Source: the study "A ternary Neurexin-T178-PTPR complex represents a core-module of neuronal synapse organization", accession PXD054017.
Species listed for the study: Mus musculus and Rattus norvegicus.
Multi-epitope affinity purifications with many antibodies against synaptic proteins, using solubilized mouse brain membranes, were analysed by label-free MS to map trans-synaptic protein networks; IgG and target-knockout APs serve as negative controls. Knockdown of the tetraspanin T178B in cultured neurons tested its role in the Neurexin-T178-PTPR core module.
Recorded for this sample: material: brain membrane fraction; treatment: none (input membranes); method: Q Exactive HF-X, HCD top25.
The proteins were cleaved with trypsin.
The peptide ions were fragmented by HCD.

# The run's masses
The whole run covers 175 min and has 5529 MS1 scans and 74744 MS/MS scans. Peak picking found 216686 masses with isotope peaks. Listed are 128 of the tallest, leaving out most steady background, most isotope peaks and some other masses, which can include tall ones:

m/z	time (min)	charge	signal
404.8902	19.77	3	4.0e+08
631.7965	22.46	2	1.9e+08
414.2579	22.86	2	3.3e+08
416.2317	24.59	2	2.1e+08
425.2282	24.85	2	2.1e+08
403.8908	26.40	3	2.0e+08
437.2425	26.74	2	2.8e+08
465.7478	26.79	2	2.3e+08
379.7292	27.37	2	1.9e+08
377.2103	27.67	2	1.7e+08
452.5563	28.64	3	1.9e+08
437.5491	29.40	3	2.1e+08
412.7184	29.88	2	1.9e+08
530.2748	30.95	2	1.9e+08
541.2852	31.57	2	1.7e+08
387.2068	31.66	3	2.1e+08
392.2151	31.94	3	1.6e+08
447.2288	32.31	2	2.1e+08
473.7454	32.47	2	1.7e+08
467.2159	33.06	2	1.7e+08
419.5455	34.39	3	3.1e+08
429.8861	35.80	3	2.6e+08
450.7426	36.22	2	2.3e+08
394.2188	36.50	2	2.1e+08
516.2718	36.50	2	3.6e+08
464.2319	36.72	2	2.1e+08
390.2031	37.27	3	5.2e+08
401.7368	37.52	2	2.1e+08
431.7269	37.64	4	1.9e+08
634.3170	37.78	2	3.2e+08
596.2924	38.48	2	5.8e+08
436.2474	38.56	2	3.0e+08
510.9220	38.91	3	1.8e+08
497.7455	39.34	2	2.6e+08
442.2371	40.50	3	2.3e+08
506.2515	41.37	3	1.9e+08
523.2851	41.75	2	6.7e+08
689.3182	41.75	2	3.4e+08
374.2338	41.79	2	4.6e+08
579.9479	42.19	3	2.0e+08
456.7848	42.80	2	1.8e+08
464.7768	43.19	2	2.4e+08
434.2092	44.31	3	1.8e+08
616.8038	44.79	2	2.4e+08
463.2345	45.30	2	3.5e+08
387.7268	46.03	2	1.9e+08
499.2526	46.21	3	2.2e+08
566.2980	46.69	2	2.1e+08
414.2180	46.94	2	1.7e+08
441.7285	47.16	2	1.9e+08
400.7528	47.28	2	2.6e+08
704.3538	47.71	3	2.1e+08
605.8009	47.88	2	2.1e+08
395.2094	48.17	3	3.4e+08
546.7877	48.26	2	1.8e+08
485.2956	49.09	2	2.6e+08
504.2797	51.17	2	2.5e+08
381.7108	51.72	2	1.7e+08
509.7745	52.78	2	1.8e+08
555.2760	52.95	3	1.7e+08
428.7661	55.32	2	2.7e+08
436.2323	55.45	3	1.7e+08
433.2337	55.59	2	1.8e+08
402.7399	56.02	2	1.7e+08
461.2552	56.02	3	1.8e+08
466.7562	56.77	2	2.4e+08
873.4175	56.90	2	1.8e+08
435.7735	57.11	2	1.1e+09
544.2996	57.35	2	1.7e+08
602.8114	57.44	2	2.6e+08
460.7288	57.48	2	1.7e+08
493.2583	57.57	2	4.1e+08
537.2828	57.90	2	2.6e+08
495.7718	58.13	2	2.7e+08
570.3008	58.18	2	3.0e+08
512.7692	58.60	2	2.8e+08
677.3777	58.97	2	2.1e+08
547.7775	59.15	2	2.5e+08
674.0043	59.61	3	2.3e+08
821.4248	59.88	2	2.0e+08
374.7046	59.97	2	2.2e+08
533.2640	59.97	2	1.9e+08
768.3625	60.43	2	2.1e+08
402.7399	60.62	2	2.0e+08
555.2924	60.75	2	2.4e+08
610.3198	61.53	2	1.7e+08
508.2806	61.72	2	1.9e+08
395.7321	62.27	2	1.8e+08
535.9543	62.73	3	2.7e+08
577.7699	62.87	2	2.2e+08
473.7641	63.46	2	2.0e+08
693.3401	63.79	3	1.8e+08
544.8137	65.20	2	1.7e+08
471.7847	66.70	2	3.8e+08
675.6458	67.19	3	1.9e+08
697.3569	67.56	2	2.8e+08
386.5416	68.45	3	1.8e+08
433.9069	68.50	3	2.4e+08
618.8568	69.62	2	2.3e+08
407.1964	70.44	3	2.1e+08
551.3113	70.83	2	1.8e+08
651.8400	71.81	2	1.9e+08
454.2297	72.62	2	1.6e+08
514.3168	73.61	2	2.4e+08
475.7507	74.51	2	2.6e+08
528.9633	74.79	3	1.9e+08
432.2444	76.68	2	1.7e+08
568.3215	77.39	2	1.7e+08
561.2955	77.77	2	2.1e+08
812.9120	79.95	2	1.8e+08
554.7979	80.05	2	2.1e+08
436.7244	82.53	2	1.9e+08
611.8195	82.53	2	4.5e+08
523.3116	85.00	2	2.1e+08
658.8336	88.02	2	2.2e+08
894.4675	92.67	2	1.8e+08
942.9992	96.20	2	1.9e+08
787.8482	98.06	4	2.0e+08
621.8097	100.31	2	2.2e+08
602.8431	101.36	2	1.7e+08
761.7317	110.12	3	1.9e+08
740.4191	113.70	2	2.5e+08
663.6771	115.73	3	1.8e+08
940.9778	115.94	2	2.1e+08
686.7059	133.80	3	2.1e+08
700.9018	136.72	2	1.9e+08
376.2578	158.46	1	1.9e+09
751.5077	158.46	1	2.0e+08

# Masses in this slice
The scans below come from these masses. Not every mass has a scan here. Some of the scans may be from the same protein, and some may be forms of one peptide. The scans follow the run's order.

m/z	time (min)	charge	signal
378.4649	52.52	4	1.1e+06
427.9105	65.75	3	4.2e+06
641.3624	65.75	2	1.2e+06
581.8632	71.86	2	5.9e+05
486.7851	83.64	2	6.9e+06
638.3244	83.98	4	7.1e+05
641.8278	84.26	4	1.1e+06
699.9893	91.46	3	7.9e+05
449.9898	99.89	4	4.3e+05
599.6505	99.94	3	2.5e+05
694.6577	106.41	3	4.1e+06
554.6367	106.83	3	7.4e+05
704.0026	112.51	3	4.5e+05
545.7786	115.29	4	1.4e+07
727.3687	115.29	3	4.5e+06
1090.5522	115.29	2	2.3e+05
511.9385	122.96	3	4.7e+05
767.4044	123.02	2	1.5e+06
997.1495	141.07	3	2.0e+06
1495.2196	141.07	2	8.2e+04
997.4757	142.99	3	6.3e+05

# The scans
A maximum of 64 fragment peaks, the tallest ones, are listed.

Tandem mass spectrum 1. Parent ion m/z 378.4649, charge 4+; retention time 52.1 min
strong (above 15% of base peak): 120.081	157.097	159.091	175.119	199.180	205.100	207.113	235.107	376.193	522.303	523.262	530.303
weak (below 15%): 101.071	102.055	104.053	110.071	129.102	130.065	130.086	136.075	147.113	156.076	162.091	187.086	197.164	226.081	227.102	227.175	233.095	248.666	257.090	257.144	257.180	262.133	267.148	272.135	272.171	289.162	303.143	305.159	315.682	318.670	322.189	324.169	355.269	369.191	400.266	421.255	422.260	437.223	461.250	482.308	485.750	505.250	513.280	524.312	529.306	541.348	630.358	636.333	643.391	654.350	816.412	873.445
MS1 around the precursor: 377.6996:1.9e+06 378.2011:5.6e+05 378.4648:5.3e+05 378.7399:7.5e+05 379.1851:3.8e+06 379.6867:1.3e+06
Fragment matches: 175.119: y1 +R, 272.171: y2 +P, 400.266: y3 +K, 529.306: y4 +E, 630.358: y5 +T, 315.682: y5^2, 816.412: y7 +GE, 873.445: y8 +G, 437.223: y8^2, 485.750: y9^2 +P, 324.169: y9^3, 355.269: b3 +KII, 541.348: b4 +W, 102.055: immonium E, 159.091: immonium W
Proposed sequence: KIIWPGGETEKPR, good
Source protein: Glutamate receptor ionotropic, NMDA 1 (Grin1, P35438)

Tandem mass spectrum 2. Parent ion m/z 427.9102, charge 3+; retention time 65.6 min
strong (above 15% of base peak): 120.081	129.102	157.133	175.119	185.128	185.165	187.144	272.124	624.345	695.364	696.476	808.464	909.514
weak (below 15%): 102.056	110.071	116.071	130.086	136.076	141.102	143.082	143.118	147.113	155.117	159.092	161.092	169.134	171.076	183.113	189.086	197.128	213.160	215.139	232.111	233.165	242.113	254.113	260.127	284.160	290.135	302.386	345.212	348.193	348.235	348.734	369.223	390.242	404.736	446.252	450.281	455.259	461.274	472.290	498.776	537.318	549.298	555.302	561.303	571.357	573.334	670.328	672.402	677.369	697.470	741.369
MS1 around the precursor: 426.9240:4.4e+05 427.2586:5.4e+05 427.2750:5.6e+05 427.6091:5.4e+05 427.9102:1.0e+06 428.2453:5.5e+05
Fragment matches: 175.119: y1 +R, 450.281: y3 +FK, 537.318: y4 +S, 624.345: y5 +S, 348.193: y6^2 +A, 808.464: y7 +L, 404.736: y7^2, 909.514: y8 +T, 455.259: y8^2, 498.776: y9^2 +S, 549.298: y10^2 +T, 185.128: b2 +AI, 677.369: y6-H2O, 446.252: y8-H2O^2, 157.133: a2, 161.092: int TS-CO, 171.076: int TS-H2O, 187.144: int IT-CO, 189.086: int TS, 197.128: int IT-H2O, 215.139: int IT, 272.124: int TST-H2O, 290.135: int TST, 120.081: immonium F
Proposed sequence: AITSTLASSFKR, firm
Source protein: Glutamate receptor ionotropic, NMDA 1 (Grin1, P35438)

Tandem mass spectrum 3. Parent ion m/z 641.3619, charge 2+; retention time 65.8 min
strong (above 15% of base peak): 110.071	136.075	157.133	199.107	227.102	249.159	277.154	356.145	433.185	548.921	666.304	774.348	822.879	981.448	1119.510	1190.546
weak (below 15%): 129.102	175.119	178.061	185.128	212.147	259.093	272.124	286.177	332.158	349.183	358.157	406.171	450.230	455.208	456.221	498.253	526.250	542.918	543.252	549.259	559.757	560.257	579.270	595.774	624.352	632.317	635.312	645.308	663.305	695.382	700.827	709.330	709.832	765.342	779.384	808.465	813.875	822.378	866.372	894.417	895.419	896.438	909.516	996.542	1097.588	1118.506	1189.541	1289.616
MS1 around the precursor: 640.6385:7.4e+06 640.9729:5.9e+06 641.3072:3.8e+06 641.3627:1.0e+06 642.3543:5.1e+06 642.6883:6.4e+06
The same neutral mass as scan 2, at another charge and at about the same time. Shared peaks include scan 2's b2, y1, y5, y7 and y8.
Fragment matches: 175.119: y1 +R, 624.352: y5, 695.382: y6 +A, 808.465: y7 +L, 909.516: y8 +T, 996.542: y9 +S, 1097.588: y10 +T, 185.128: b2 +AI, 286.177: b3 +T, 157.133: a2
Proposed sequence: AITSTLASSFKR, good
Source protein: Glutamate receptor ionotropic, NMDA 1 (Grin1, P35438)
Another precursor seems to contribute: YLPEEVAHSDISETSSR (3+), giving 277.154: b2, 349.183: y3, 450.230: y4, 579.270: y5, 666.304: y6, 779.384: y7, 894.417: y8, 981.448: y9, 1118.506: y10, 1189.541: y11

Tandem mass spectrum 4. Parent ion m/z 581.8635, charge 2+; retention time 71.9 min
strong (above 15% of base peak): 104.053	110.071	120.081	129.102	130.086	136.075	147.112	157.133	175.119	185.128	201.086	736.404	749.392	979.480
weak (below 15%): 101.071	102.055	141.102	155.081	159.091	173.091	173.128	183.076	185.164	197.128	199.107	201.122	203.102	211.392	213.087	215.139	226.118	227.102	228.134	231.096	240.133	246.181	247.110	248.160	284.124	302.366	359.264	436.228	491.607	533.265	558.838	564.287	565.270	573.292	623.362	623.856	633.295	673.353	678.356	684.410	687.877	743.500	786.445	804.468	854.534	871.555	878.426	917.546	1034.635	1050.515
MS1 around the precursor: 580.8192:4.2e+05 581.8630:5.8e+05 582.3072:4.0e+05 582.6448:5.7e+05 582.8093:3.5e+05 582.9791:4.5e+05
Fragment matches: 147.112: y1 +K, 246.181: y2 +V, 359.264: y3 +L, 743.500: y7, 871.555: y8 +Q, 1034.635: y9 +Y, 804.468: b7, 917.546: b8 +L, 129.102: y1-H2O, 130.086: y1-NH3, 854.534: y8-NH3, 786.445: b7-H2O, 101.071: immonium Q, 136.075: immonium Y
Proposed sequence: KYQGLTILVK, firm
Source protein: Glutamate receptor ionotropic, NMDA 1 (Grin1, P35438)

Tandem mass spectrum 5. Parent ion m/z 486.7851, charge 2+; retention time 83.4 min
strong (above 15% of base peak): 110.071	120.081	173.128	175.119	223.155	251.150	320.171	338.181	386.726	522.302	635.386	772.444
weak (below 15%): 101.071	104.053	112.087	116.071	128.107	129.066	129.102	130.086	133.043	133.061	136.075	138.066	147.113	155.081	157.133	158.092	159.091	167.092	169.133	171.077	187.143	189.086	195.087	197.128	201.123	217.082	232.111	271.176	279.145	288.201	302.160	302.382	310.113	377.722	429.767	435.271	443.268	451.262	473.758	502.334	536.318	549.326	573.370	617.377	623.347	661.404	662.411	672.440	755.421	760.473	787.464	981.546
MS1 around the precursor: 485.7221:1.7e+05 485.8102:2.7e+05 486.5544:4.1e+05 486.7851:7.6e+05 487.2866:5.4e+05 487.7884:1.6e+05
Fragment matches: 175.119: y1 +R, 288.201: y2 +L, 435.271: y3 +F, 522.302: y4 +S, 635.386: y5 +L, 772.444: y6 +H, 386.726: y6^2, 443.268: y7^2 +I, 201.123: b2 +SI, 338.181: b3 +H, 451.262: b4 +L, 158.092: y1-NH3, 271.176: y2-NH3, 617.377: y5-H2O, 755.421: y6-NH3, 377.722: y6-H2O^2, 320.171: b3-H2O, 173.128: a2, 223.155: int IH-CO, 251.150: int IH, 110.071: immonium H, 112.087: immonium R-NH3, 120.081: immonium F
Proposed sequence: SIHLSFLR, firm
Source protein: Glutamate receptor ionotropic, NMDA 1 (Grin1, P35438)

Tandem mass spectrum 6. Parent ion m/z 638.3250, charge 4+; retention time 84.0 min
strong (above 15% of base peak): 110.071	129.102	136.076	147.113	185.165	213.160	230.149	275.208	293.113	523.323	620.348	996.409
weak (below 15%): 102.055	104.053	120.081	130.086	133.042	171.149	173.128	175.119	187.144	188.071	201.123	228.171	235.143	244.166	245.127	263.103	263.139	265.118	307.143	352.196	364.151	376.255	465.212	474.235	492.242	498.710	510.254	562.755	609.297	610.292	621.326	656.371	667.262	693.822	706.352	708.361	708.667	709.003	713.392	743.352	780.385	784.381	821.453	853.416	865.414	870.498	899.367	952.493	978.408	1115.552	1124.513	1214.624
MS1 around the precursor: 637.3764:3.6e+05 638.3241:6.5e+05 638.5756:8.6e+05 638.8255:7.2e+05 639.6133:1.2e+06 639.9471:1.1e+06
Fragment matches: 147.113: y1 +K, 307.143: y2 +C[Carbamidomethyl], 465.212: y4 +GT, 667.262: y6 +SD, 899.367: y8 +TM, 996.409: y9 +P, 498.710: y9^2, 1124.513: y10 +K, 562.755: y10^2, 693.822: y12^2 +YV, 743.352: y13^2 +V, 865.414: y15^2 +PF, 708.667: y18^3 +HQE, 213.160: b2 +IV, 821.453: b7, 129.102: y1-H2O, 130.086: y1-NH3, 978.408: y9-H2O, 185.165: a2, 173.128: int VT-CO, 201.123: int VT, 228.171: int VK, 235.143: int VY-CO, 245.127: int PF, 263.139: int VY, 352.196: int TIH, 102.055: immonium E, 104.053: immonium M, 110.071: immonium H, 120.081: immonium F, 133.042: immonium C(cam), 136.076: immonium Y, 709.003: y18^3 M+1
Proposed sequence: IVTIHQEPFVYVKPTMSDGTC[Carbamidomethyl]K, firm
Source protein: Glutamate receptor ionotropic, NMDA 1 (Grin1, P35438)

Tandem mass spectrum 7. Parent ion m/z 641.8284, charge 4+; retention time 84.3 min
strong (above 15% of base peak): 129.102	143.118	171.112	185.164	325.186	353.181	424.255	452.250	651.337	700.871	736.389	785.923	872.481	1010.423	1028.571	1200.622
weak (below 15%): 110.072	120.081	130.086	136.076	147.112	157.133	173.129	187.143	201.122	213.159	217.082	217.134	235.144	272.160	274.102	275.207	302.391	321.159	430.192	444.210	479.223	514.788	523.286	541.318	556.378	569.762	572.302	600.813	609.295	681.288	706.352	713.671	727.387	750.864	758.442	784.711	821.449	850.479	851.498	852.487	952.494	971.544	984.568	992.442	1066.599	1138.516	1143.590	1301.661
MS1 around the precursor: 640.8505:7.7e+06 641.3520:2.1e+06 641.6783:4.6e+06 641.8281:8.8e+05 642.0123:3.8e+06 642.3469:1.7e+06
Fragment matches: 147.112: y1 +K, 321.159: y2 +C[Propionamide], 479.223: y4 +GT, 681.288: y6 +SD, 1010.423: y9 +PTM, 1138.516: y10 +K, 569.762: y10^2, 784.711: y20^3, 213.159: b2 +IV, 821.449: b7, 129.102: y1-H2O, 130.086: y1-NH3, 185.164: a2, 110.072: immonium H, 120.081: immonium F, 136.076: immonium Y
Proposed sequence: IVTIHQEPFVYVKPTMSDGTC[Propionamide]K, tentative
Source protein: Glutamate receptor ionotropic, NMDA 1 (Grin1, P35438), if the peptide is right

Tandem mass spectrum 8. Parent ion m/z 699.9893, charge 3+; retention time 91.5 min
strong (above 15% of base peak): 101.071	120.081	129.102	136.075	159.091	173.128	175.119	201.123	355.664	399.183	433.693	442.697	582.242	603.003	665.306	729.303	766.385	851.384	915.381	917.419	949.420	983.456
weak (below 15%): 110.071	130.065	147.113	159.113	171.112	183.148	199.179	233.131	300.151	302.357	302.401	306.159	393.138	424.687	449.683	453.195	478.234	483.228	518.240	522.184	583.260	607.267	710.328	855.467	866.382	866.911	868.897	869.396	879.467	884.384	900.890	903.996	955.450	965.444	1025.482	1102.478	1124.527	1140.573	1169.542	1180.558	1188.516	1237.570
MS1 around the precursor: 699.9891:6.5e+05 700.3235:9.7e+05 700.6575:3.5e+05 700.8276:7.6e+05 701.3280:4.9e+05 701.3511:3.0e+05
Fragment matches: 175.119: y1 +R, 306.159: y2 +M, 453.195: y3 +M[Oxidation], 582.242: y4 +E, 729.303: y5 +F, 915.381: y6 +W, 1188.516: y9 +SSV, 900.890: y14^2, 949.420: y15^2 +P, 201.123: b2 +TV, 518.240: y4-CH4SO, 665.306: y5-CH4SO, 851.384: y6-CH4SO, 449.683: y6-NH3^2, 1124.527: y9-CH4SO, 868.897: y14-CH4SO^2, 917.419: y15-CH4SO^2, 173.128: a2, 710.328: int PPYSHQ, 101.071: immonium Q, 110.071: immonium H, 120.081: immonium F, 136.075: immonium Y, 159.091: immonium W, 869.396: y14-CH4SO^2 M+1
Proposed sequence: TVPPYSHQSSVWFEM[Oxidation]MR, good; alternatively TVPPYSHQSSVWFEMM[Oxidation]R, speculative
Source protein: Glutamate receptor ionotropic, NMDA 1 (Grin1, P35438)
Another precursor seems to contribute: YGGDEIPFSPYR (2+), giving 393.138: b4, 522.184: b5, 766.385: y6, 879.467: y7, 1180.558: y10, 1237.570: y11

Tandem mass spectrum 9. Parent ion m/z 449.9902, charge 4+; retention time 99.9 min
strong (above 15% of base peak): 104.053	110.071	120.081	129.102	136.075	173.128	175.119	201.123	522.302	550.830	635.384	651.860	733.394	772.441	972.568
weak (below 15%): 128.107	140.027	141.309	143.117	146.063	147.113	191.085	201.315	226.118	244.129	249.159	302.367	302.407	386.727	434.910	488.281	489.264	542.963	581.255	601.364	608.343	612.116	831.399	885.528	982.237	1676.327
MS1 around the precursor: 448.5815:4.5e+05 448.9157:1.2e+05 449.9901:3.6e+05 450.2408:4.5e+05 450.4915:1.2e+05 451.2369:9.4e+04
Relative to scan 5, this peptide measures about 824.38 Da heavier. Recurring here: scan 5's y1, y4, y5, y6 and y6^2.
Fragment matches: 175.119: y1 +R, 522.302: y4 +SFL, 635.384: y5 +L, 772.441: y6 +H, 386.727: y6^2, 885.528: y7 +I, 972.568: y8 +S, 550.830: y9^2 +K, 608.343: y10^2 +D, 651.860: y11^2 +S, 434.910: y11^3, 733.394: y12^2 +Y, 489.264: y12^3, 191.085: a2, 173.128: int SI-CO, 201.123: int SI, 244.129: int DK, 104.053: immonium M, 110.071: immonium H, 120.081: immonium F, 136.075: immonium Y
Proposed sequence: MSIYSDKSIHLSFLR, firm
Source protein: Glutamate receptor ionotropic, NMDA 1 (Grin1, P35438)

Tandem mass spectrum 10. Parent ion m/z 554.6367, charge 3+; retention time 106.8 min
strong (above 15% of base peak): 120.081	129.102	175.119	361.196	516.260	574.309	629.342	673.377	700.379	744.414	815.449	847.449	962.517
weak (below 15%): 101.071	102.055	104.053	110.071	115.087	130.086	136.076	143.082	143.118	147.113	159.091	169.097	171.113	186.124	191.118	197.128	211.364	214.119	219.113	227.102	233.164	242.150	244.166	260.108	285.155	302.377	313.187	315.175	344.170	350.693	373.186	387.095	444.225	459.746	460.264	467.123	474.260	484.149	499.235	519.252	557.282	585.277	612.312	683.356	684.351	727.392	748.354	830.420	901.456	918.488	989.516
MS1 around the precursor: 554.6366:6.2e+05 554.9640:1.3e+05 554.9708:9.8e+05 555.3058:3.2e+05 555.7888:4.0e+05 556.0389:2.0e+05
Fragment matches: 175.119: y1 +R, 361.196: y2 +W, 460.264: y3 +V, 574.309: y4 +N, 673.377: y5 +V, 744.414: y6 +A, 815.449: y7 +A, 962.517: y8 +F, 516.260: b4, 629.342: b5 +L, 315.175: b5^2, 700.379: b6 +A, 350.693: b6^2, 847.449: b7 +F, 918.488: b8 +A, 459.746: b8^2, 989.516: b9 +A, 344.170: y2-NH3, 557.282: y4-NH3, 727.392: y6-NH3, 120.081: b2-H2O^2, 499.235: b4-NH3, 612.312: b5-NH3, 683.356: b6-NH3, 830.420: b7-NH3, 901.456: b8-NH3, 115.087: int AA-CO, 143.082: int AA, 143.118: int AV-CO, 171.113: int AV, 186.124: int VN-CO, 191.118: int AF-CO, 214.119: int VN, 219.113: int AF, 242.150: int QL, 260.108: int QM, 285.155: int AVN, 313.187: int QLA, 373.186: int MQL, 444.225: int MQLA, 101.071: immonium Q, 104.053: immonium M, 159.091: immonium W, 684.351: b6-NH3 M+1
Proposed sequence: KQMQLAFAAVNVWR, firm
Source protein: Glutamate receptor ionotropic, NMDA 1 (Grin1, P35438)

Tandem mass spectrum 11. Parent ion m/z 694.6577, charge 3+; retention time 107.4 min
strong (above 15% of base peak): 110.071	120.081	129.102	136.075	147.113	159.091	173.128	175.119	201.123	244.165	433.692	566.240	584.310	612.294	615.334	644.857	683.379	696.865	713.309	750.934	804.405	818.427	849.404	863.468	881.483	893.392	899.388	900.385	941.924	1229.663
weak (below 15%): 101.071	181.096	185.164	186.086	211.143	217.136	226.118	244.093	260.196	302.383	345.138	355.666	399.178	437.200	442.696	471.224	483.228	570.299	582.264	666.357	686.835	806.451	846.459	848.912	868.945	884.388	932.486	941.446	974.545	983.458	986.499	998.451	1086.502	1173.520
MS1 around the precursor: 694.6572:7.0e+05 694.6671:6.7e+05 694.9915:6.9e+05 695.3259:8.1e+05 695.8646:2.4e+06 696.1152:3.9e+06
Compared with scan 8, this peptide measures about 15.99 Da lighter. Shared peaks include that scan's b2 and y1. Shifted by that mass: that scan's y3 to 437.200, y4 to 566.240, y5 to 713.309, y6 to 899.388.
Fragment matches: 175.119: y1 +R, 437.200: y3 +MM, 566.240: y4 +E, 713.309: y5 +F, 899.388: y6 +W, 998.451: y7 +V, 201.123: b2 +TV, 884.388: y14-NH3^2, 173.128: a2, 582.264: int PPYSH, 101.071: immonium Q, 110.071: immonium H, 120.081: immonium F, 136.075: immonium Y, 159.091: immonium W, 900.385: y6 M+1
Proposed sequence: TVPPYSHQSSVWFEMMR, good
Source protein: Glutamate receptor ionotropic, NMDA 1 (Grin1, P35438)

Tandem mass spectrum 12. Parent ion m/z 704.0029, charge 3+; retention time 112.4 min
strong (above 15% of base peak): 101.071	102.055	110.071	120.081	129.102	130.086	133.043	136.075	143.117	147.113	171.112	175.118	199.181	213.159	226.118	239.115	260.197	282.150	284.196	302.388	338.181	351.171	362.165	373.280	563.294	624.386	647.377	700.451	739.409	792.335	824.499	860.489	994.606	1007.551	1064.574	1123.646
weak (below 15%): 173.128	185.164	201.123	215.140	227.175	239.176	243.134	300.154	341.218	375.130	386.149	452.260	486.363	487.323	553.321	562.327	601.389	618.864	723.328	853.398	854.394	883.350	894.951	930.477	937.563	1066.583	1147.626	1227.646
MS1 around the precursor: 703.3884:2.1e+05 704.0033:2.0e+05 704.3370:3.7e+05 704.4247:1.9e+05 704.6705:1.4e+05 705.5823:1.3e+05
Fragment matches: 147.113: y1 +K, 260.197: y2 +I, 373.280: y3 +L, 486.363: y4 +L, 601.389: y5 +D, 700.451: y6 +V, 860.489: y7 +C[Carbamidomethyl], 1007.551: y8 +F, 1064.574: y9 +G, 1227.646: y10 +Y, 239.115: b2 +HT, 338.181: b3 +V, 563.294: b5 +PQ, 282.150: b5^2, 723.328: b6 +C[Carbamidomethyl], 362.165: b6^2, 883.350: b7 +C[Carbamidomethyl], 129.102: y1-H2O, 130.086: y1-NH3, 173.128: int TV-CO, 199.181: int LL-CO, 201.123: int TV, 226.118: int PQ, 227.175: int LL, 375.130: int C[Carbamidomethyl]VD, 386.149: int PQC[Carbamidomethyl], 101.071: immonium Q, 110.071: immonium H, 120.081: immonium F, 133.043: immonium C(cam), 136.075: immonium Y
Proposed sequence: HTVPQC[Carbamidomethyl]C[Carbamidomethyl]YGFC[Carbamidomethyl]VDLLIK, firm
Source protein: Glutamate receptor ionotropic, NMDA 1 (Grin1, P35438)
Another precursor seems to contribute: LGIEGLSLHNILK (2+), giving 171.112: b2, 284.196: b3, 487.323: y4, 624.386: y5, 824.499: y7, 994.606: y9, 1123.646: y10

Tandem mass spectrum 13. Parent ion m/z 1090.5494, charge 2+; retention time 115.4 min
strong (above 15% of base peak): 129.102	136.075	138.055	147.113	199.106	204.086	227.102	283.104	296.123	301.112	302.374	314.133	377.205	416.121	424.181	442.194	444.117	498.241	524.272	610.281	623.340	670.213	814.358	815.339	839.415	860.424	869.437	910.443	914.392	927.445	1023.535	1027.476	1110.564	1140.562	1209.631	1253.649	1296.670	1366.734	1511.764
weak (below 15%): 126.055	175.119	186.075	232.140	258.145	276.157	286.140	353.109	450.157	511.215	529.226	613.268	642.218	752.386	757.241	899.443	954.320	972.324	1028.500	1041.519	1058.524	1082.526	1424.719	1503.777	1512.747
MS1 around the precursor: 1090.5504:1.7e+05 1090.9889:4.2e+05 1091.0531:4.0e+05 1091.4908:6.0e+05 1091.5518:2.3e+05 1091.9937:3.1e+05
Fragment matches: 175.119: y1 +R, 232.140: y2 +G, 498.241: y4 +HE, 613.268: y5 +D, 815.339: y7 +SD, 914.392: y8 +V, 1027.476: y9 +L, 1140.562: y10 +L, 1253.649: y11 +I, 1366.734: y12 +I, 1503.777: y13 +H, 814.358: b6, 927.445: b7 +I, 899.443: a7, 136.075: immonium Y
Proposed sequence: VYNWNHIILLVSDDHEGR, firm
Source protein: Glutamate receptor ionotropic, NMDA 1 (Grin1, P35438)

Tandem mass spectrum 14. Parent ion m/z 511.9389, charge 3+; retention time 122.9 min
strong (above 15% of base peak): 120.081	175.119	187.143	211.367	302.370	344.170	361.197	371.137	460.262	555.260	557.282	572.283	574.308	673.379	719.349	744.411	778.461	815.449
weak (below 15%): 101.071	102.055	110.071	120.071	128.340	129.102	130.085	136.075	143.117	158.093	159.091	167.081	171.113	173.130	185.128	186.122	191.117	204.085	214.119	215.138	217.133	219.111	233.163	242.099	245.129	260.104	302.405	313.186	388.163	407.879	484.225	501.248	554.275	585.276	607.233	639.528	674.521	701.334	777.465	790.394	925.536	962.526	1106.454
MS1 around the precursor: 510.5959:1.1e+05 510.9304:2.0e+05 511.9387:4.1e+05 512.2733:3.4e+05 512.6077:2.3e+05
Compared with scan 10, this peptide measures about 128.09 Da lighter. The peaks in common include that scan's y1, y2, y3, y4, y5, y6, y7 and y8. Shifted by that mass: scan 10's b4 to 388.163 (b3 here), b5 to 501.248 (b4 here), b6 to 572.283 (b5 here), b7 to 719.349 (b6 here), b8 to 790.394 (b7 here).
Fragment matches: 175.119: y1 +R, 361.197: y2 +W, 460.262: y3 +V, 574.308: y4 +N, 673.379: y5 +V, 744.411: y6 +A, 815.449: y7 +A, 962.526: y8 +F, 260.104: b2 +QM, 388.163: b3 +Q, 501.248: b4 +L, 572.283: b5 +A, 719.349: b6 +F, 790.394: b7 +A, 158.093: y1-NH3, 344.170: y2-NH3, 557.282: y4-NH3, 242.099: b2-H2O, 371.137: b3-NH3, 484.225: b4-NH3, 554.275: b5-H2O, 555.260: b5-NH3, 701.334: b6-H2O, 101.071: a1, 143.117: int AV-CO, 171.113: int AV, 185.128: int LA, 186.122: int VN-CO, 191.117: int AF-CO, 214.119: int VN, 219.111: int AF, 313.186: int QLA, 120.081: immonium F, 159.091: immonium W
Proposed sequence: QMQLAFAAVNVWR, firm
Source protein: Glutamate receptor ionotropic, NMDA 1 (Grin1, P35438)

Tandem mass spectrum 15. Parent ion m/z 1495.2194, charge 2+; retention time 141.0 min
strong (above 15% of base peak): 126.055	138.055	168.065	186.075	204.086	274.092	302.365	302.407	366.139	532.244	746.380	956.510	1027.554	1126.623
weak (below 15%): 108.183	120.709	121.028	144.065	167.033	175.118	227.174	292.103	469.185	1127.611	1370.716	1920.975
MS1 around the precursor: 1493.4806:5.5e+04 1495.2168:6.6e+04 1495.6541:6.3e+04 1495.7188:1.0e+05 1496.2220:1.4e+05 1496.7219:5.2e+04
Fragment matches: 175.118: y1 +R, 532.244: y4 +NNE, 746.380: y6 +TI, 956.510: y8 +PL, 1027.554: y9 +A, 1126.623: y10 +V, 1370.716: y12 +MI, 469.185: b4-H2O, 1127.611: y10 M+1
Proposed sequence: EWNGMMGELLSGQADMIVAPLTINNER, good
Source protein: Glutamate receptor ionotropic, NMDA 1 (Grin1, P35438)

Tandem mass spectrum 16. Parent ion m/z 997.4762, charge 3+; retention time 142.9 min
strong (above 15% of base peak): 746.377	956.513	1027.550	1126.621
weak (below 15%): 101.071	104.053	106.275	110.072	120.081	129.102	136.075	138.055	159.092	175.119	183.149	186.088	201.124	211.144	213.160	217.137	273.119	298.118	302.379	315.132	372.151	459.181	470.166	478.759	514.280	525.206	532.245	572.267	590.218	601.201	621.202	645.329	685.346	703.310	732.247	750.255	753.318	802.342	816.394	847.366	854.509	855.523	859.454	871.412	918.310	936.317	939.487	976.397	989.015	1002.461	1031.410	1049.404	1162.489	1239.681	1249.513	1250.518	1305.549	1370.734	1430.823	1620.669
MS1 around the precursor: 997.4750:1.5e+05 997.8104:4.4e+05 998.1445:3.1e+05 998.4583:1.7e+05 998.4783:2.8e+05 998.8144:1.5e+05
Relative to scan 15, this peptide measures about 0.98 Da heavier. The peaks in common include that scan's y1, y4, y6, y8, y9, y10 and y12.
Fragment matches: 175.119: y1 +R, 532.245: y4 +NNE, 645.329: y5 +I, 746.377: y6 +T, 859.454: y7 +L, 956.513: y8 +P, 478.759: y8^2, 1027.550: y9 +A, 514.280: y9^2, 1126.621: y10 +V, 1370.734: y12 +MI, 750.255: b6, 936.317: b8 +GE, 1049.404: b9 +L, 1162.489: b10 +L, 1249.513: b11 +S, 1620.669: b15, 939.487: y8-NH3, 298.118: b2-H2O, 470.166: b4-H2O, 601.201: b5-H2O, 732.247: b6-H2O, 918.310: b8-H2O, 183.149: int PL-CO, 186.088: int GQ, 201.124: int LS, 211.144: int PL, 213.160: int IV, 273.119: int SGQ, 315.132: int QAD, 372.151: int GQAD, 101.071: immonium Q, 104.053: immonium M, 159.092: immonium W, 1250.518: b11 M+1
Proposed sequence: EWN[Deamidated]GMMGELLSGQADMIVAPLTINNER, good
Source protein: Glutamate receptor ionotropic, NMDA 1 (Grin1, P35438)

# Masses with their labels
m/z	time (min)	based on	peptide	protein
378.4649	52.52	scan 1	KIIWPGGETEKPR	Grin1
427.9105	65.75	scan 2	AITSTLASSFKR	Grin1
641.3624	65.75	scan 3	AITSTLASSFKR	Grin1
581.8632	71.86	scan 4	KYQGLTILVK	Grin1
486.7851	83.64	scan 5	SIHLSFLR	Grin1
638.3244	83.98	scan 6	IVTIHQEPFVYVKPTMSDGTC[Carbamidomethyl]K	Grin1
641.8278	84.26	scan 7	IVTIHQEPFVYVKPTMSDGTC[Propionamide]K (only a guess)	Grin1, if the peptide is right
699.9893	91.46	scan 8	TVPPYSHQSSVWFEM[Oxidation]MR (site uncertain)	Grin1
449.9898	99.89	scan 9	MSIYSDKSIHLSFLR	Grin1
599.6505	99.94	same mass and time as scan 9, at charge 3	MSIYSDKSIHLSFLR	Grin1
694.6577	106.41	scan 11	TVPPYSHQSSVWFEMMR	Grin1
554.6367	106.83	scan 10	KQMQLAFAAVNVWR	Grin1
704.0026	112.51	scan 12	HTVPQC[Carbamidomethyl]C[Carbamidomethyl]YGFC[Carbamidomethyl]VDLLIK	Grin1
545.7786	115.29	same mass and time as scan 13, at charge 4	VYNWNHIILLVSDDHEGR	Grin1
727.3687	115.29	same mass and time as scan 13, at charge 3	VYNWNHIILLVSDDHEGR	Grin1
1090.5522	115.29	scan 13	VYNWNHIILLVSDDHEGR	Grin1
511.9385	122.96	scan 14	QMQLAFAAVNVWR	Grin1
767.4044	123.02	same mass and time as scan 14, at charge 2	QMQLAFAAVNVWR	Grin1
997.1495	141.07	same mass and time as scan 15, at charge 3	EWNGMMGELLSGQADMIVAPLTINNER	Grin1
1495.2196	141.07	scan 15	EWNGMMGELLSGQADMIVAPLTINNER	Grin1
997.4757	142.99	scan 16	EWN[Deamidated]GMMGELLSGQADMIVAPLTINNER	Grin1

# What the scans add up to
- Scans 1, 2, 3, 4, 5, 6, 8, 9, 10, 11, 12, 13, 14, 15 and 16: 12 peptides of Glutamate receptor ionotropic, NMDA 1 (Grin1, P35438). These scans cover residues 125-174, 378-390, 400-421, 449-465, 497-523, 534-543, 846-859 and 882-893 of its 938 residues. Scan 7 may belong here too.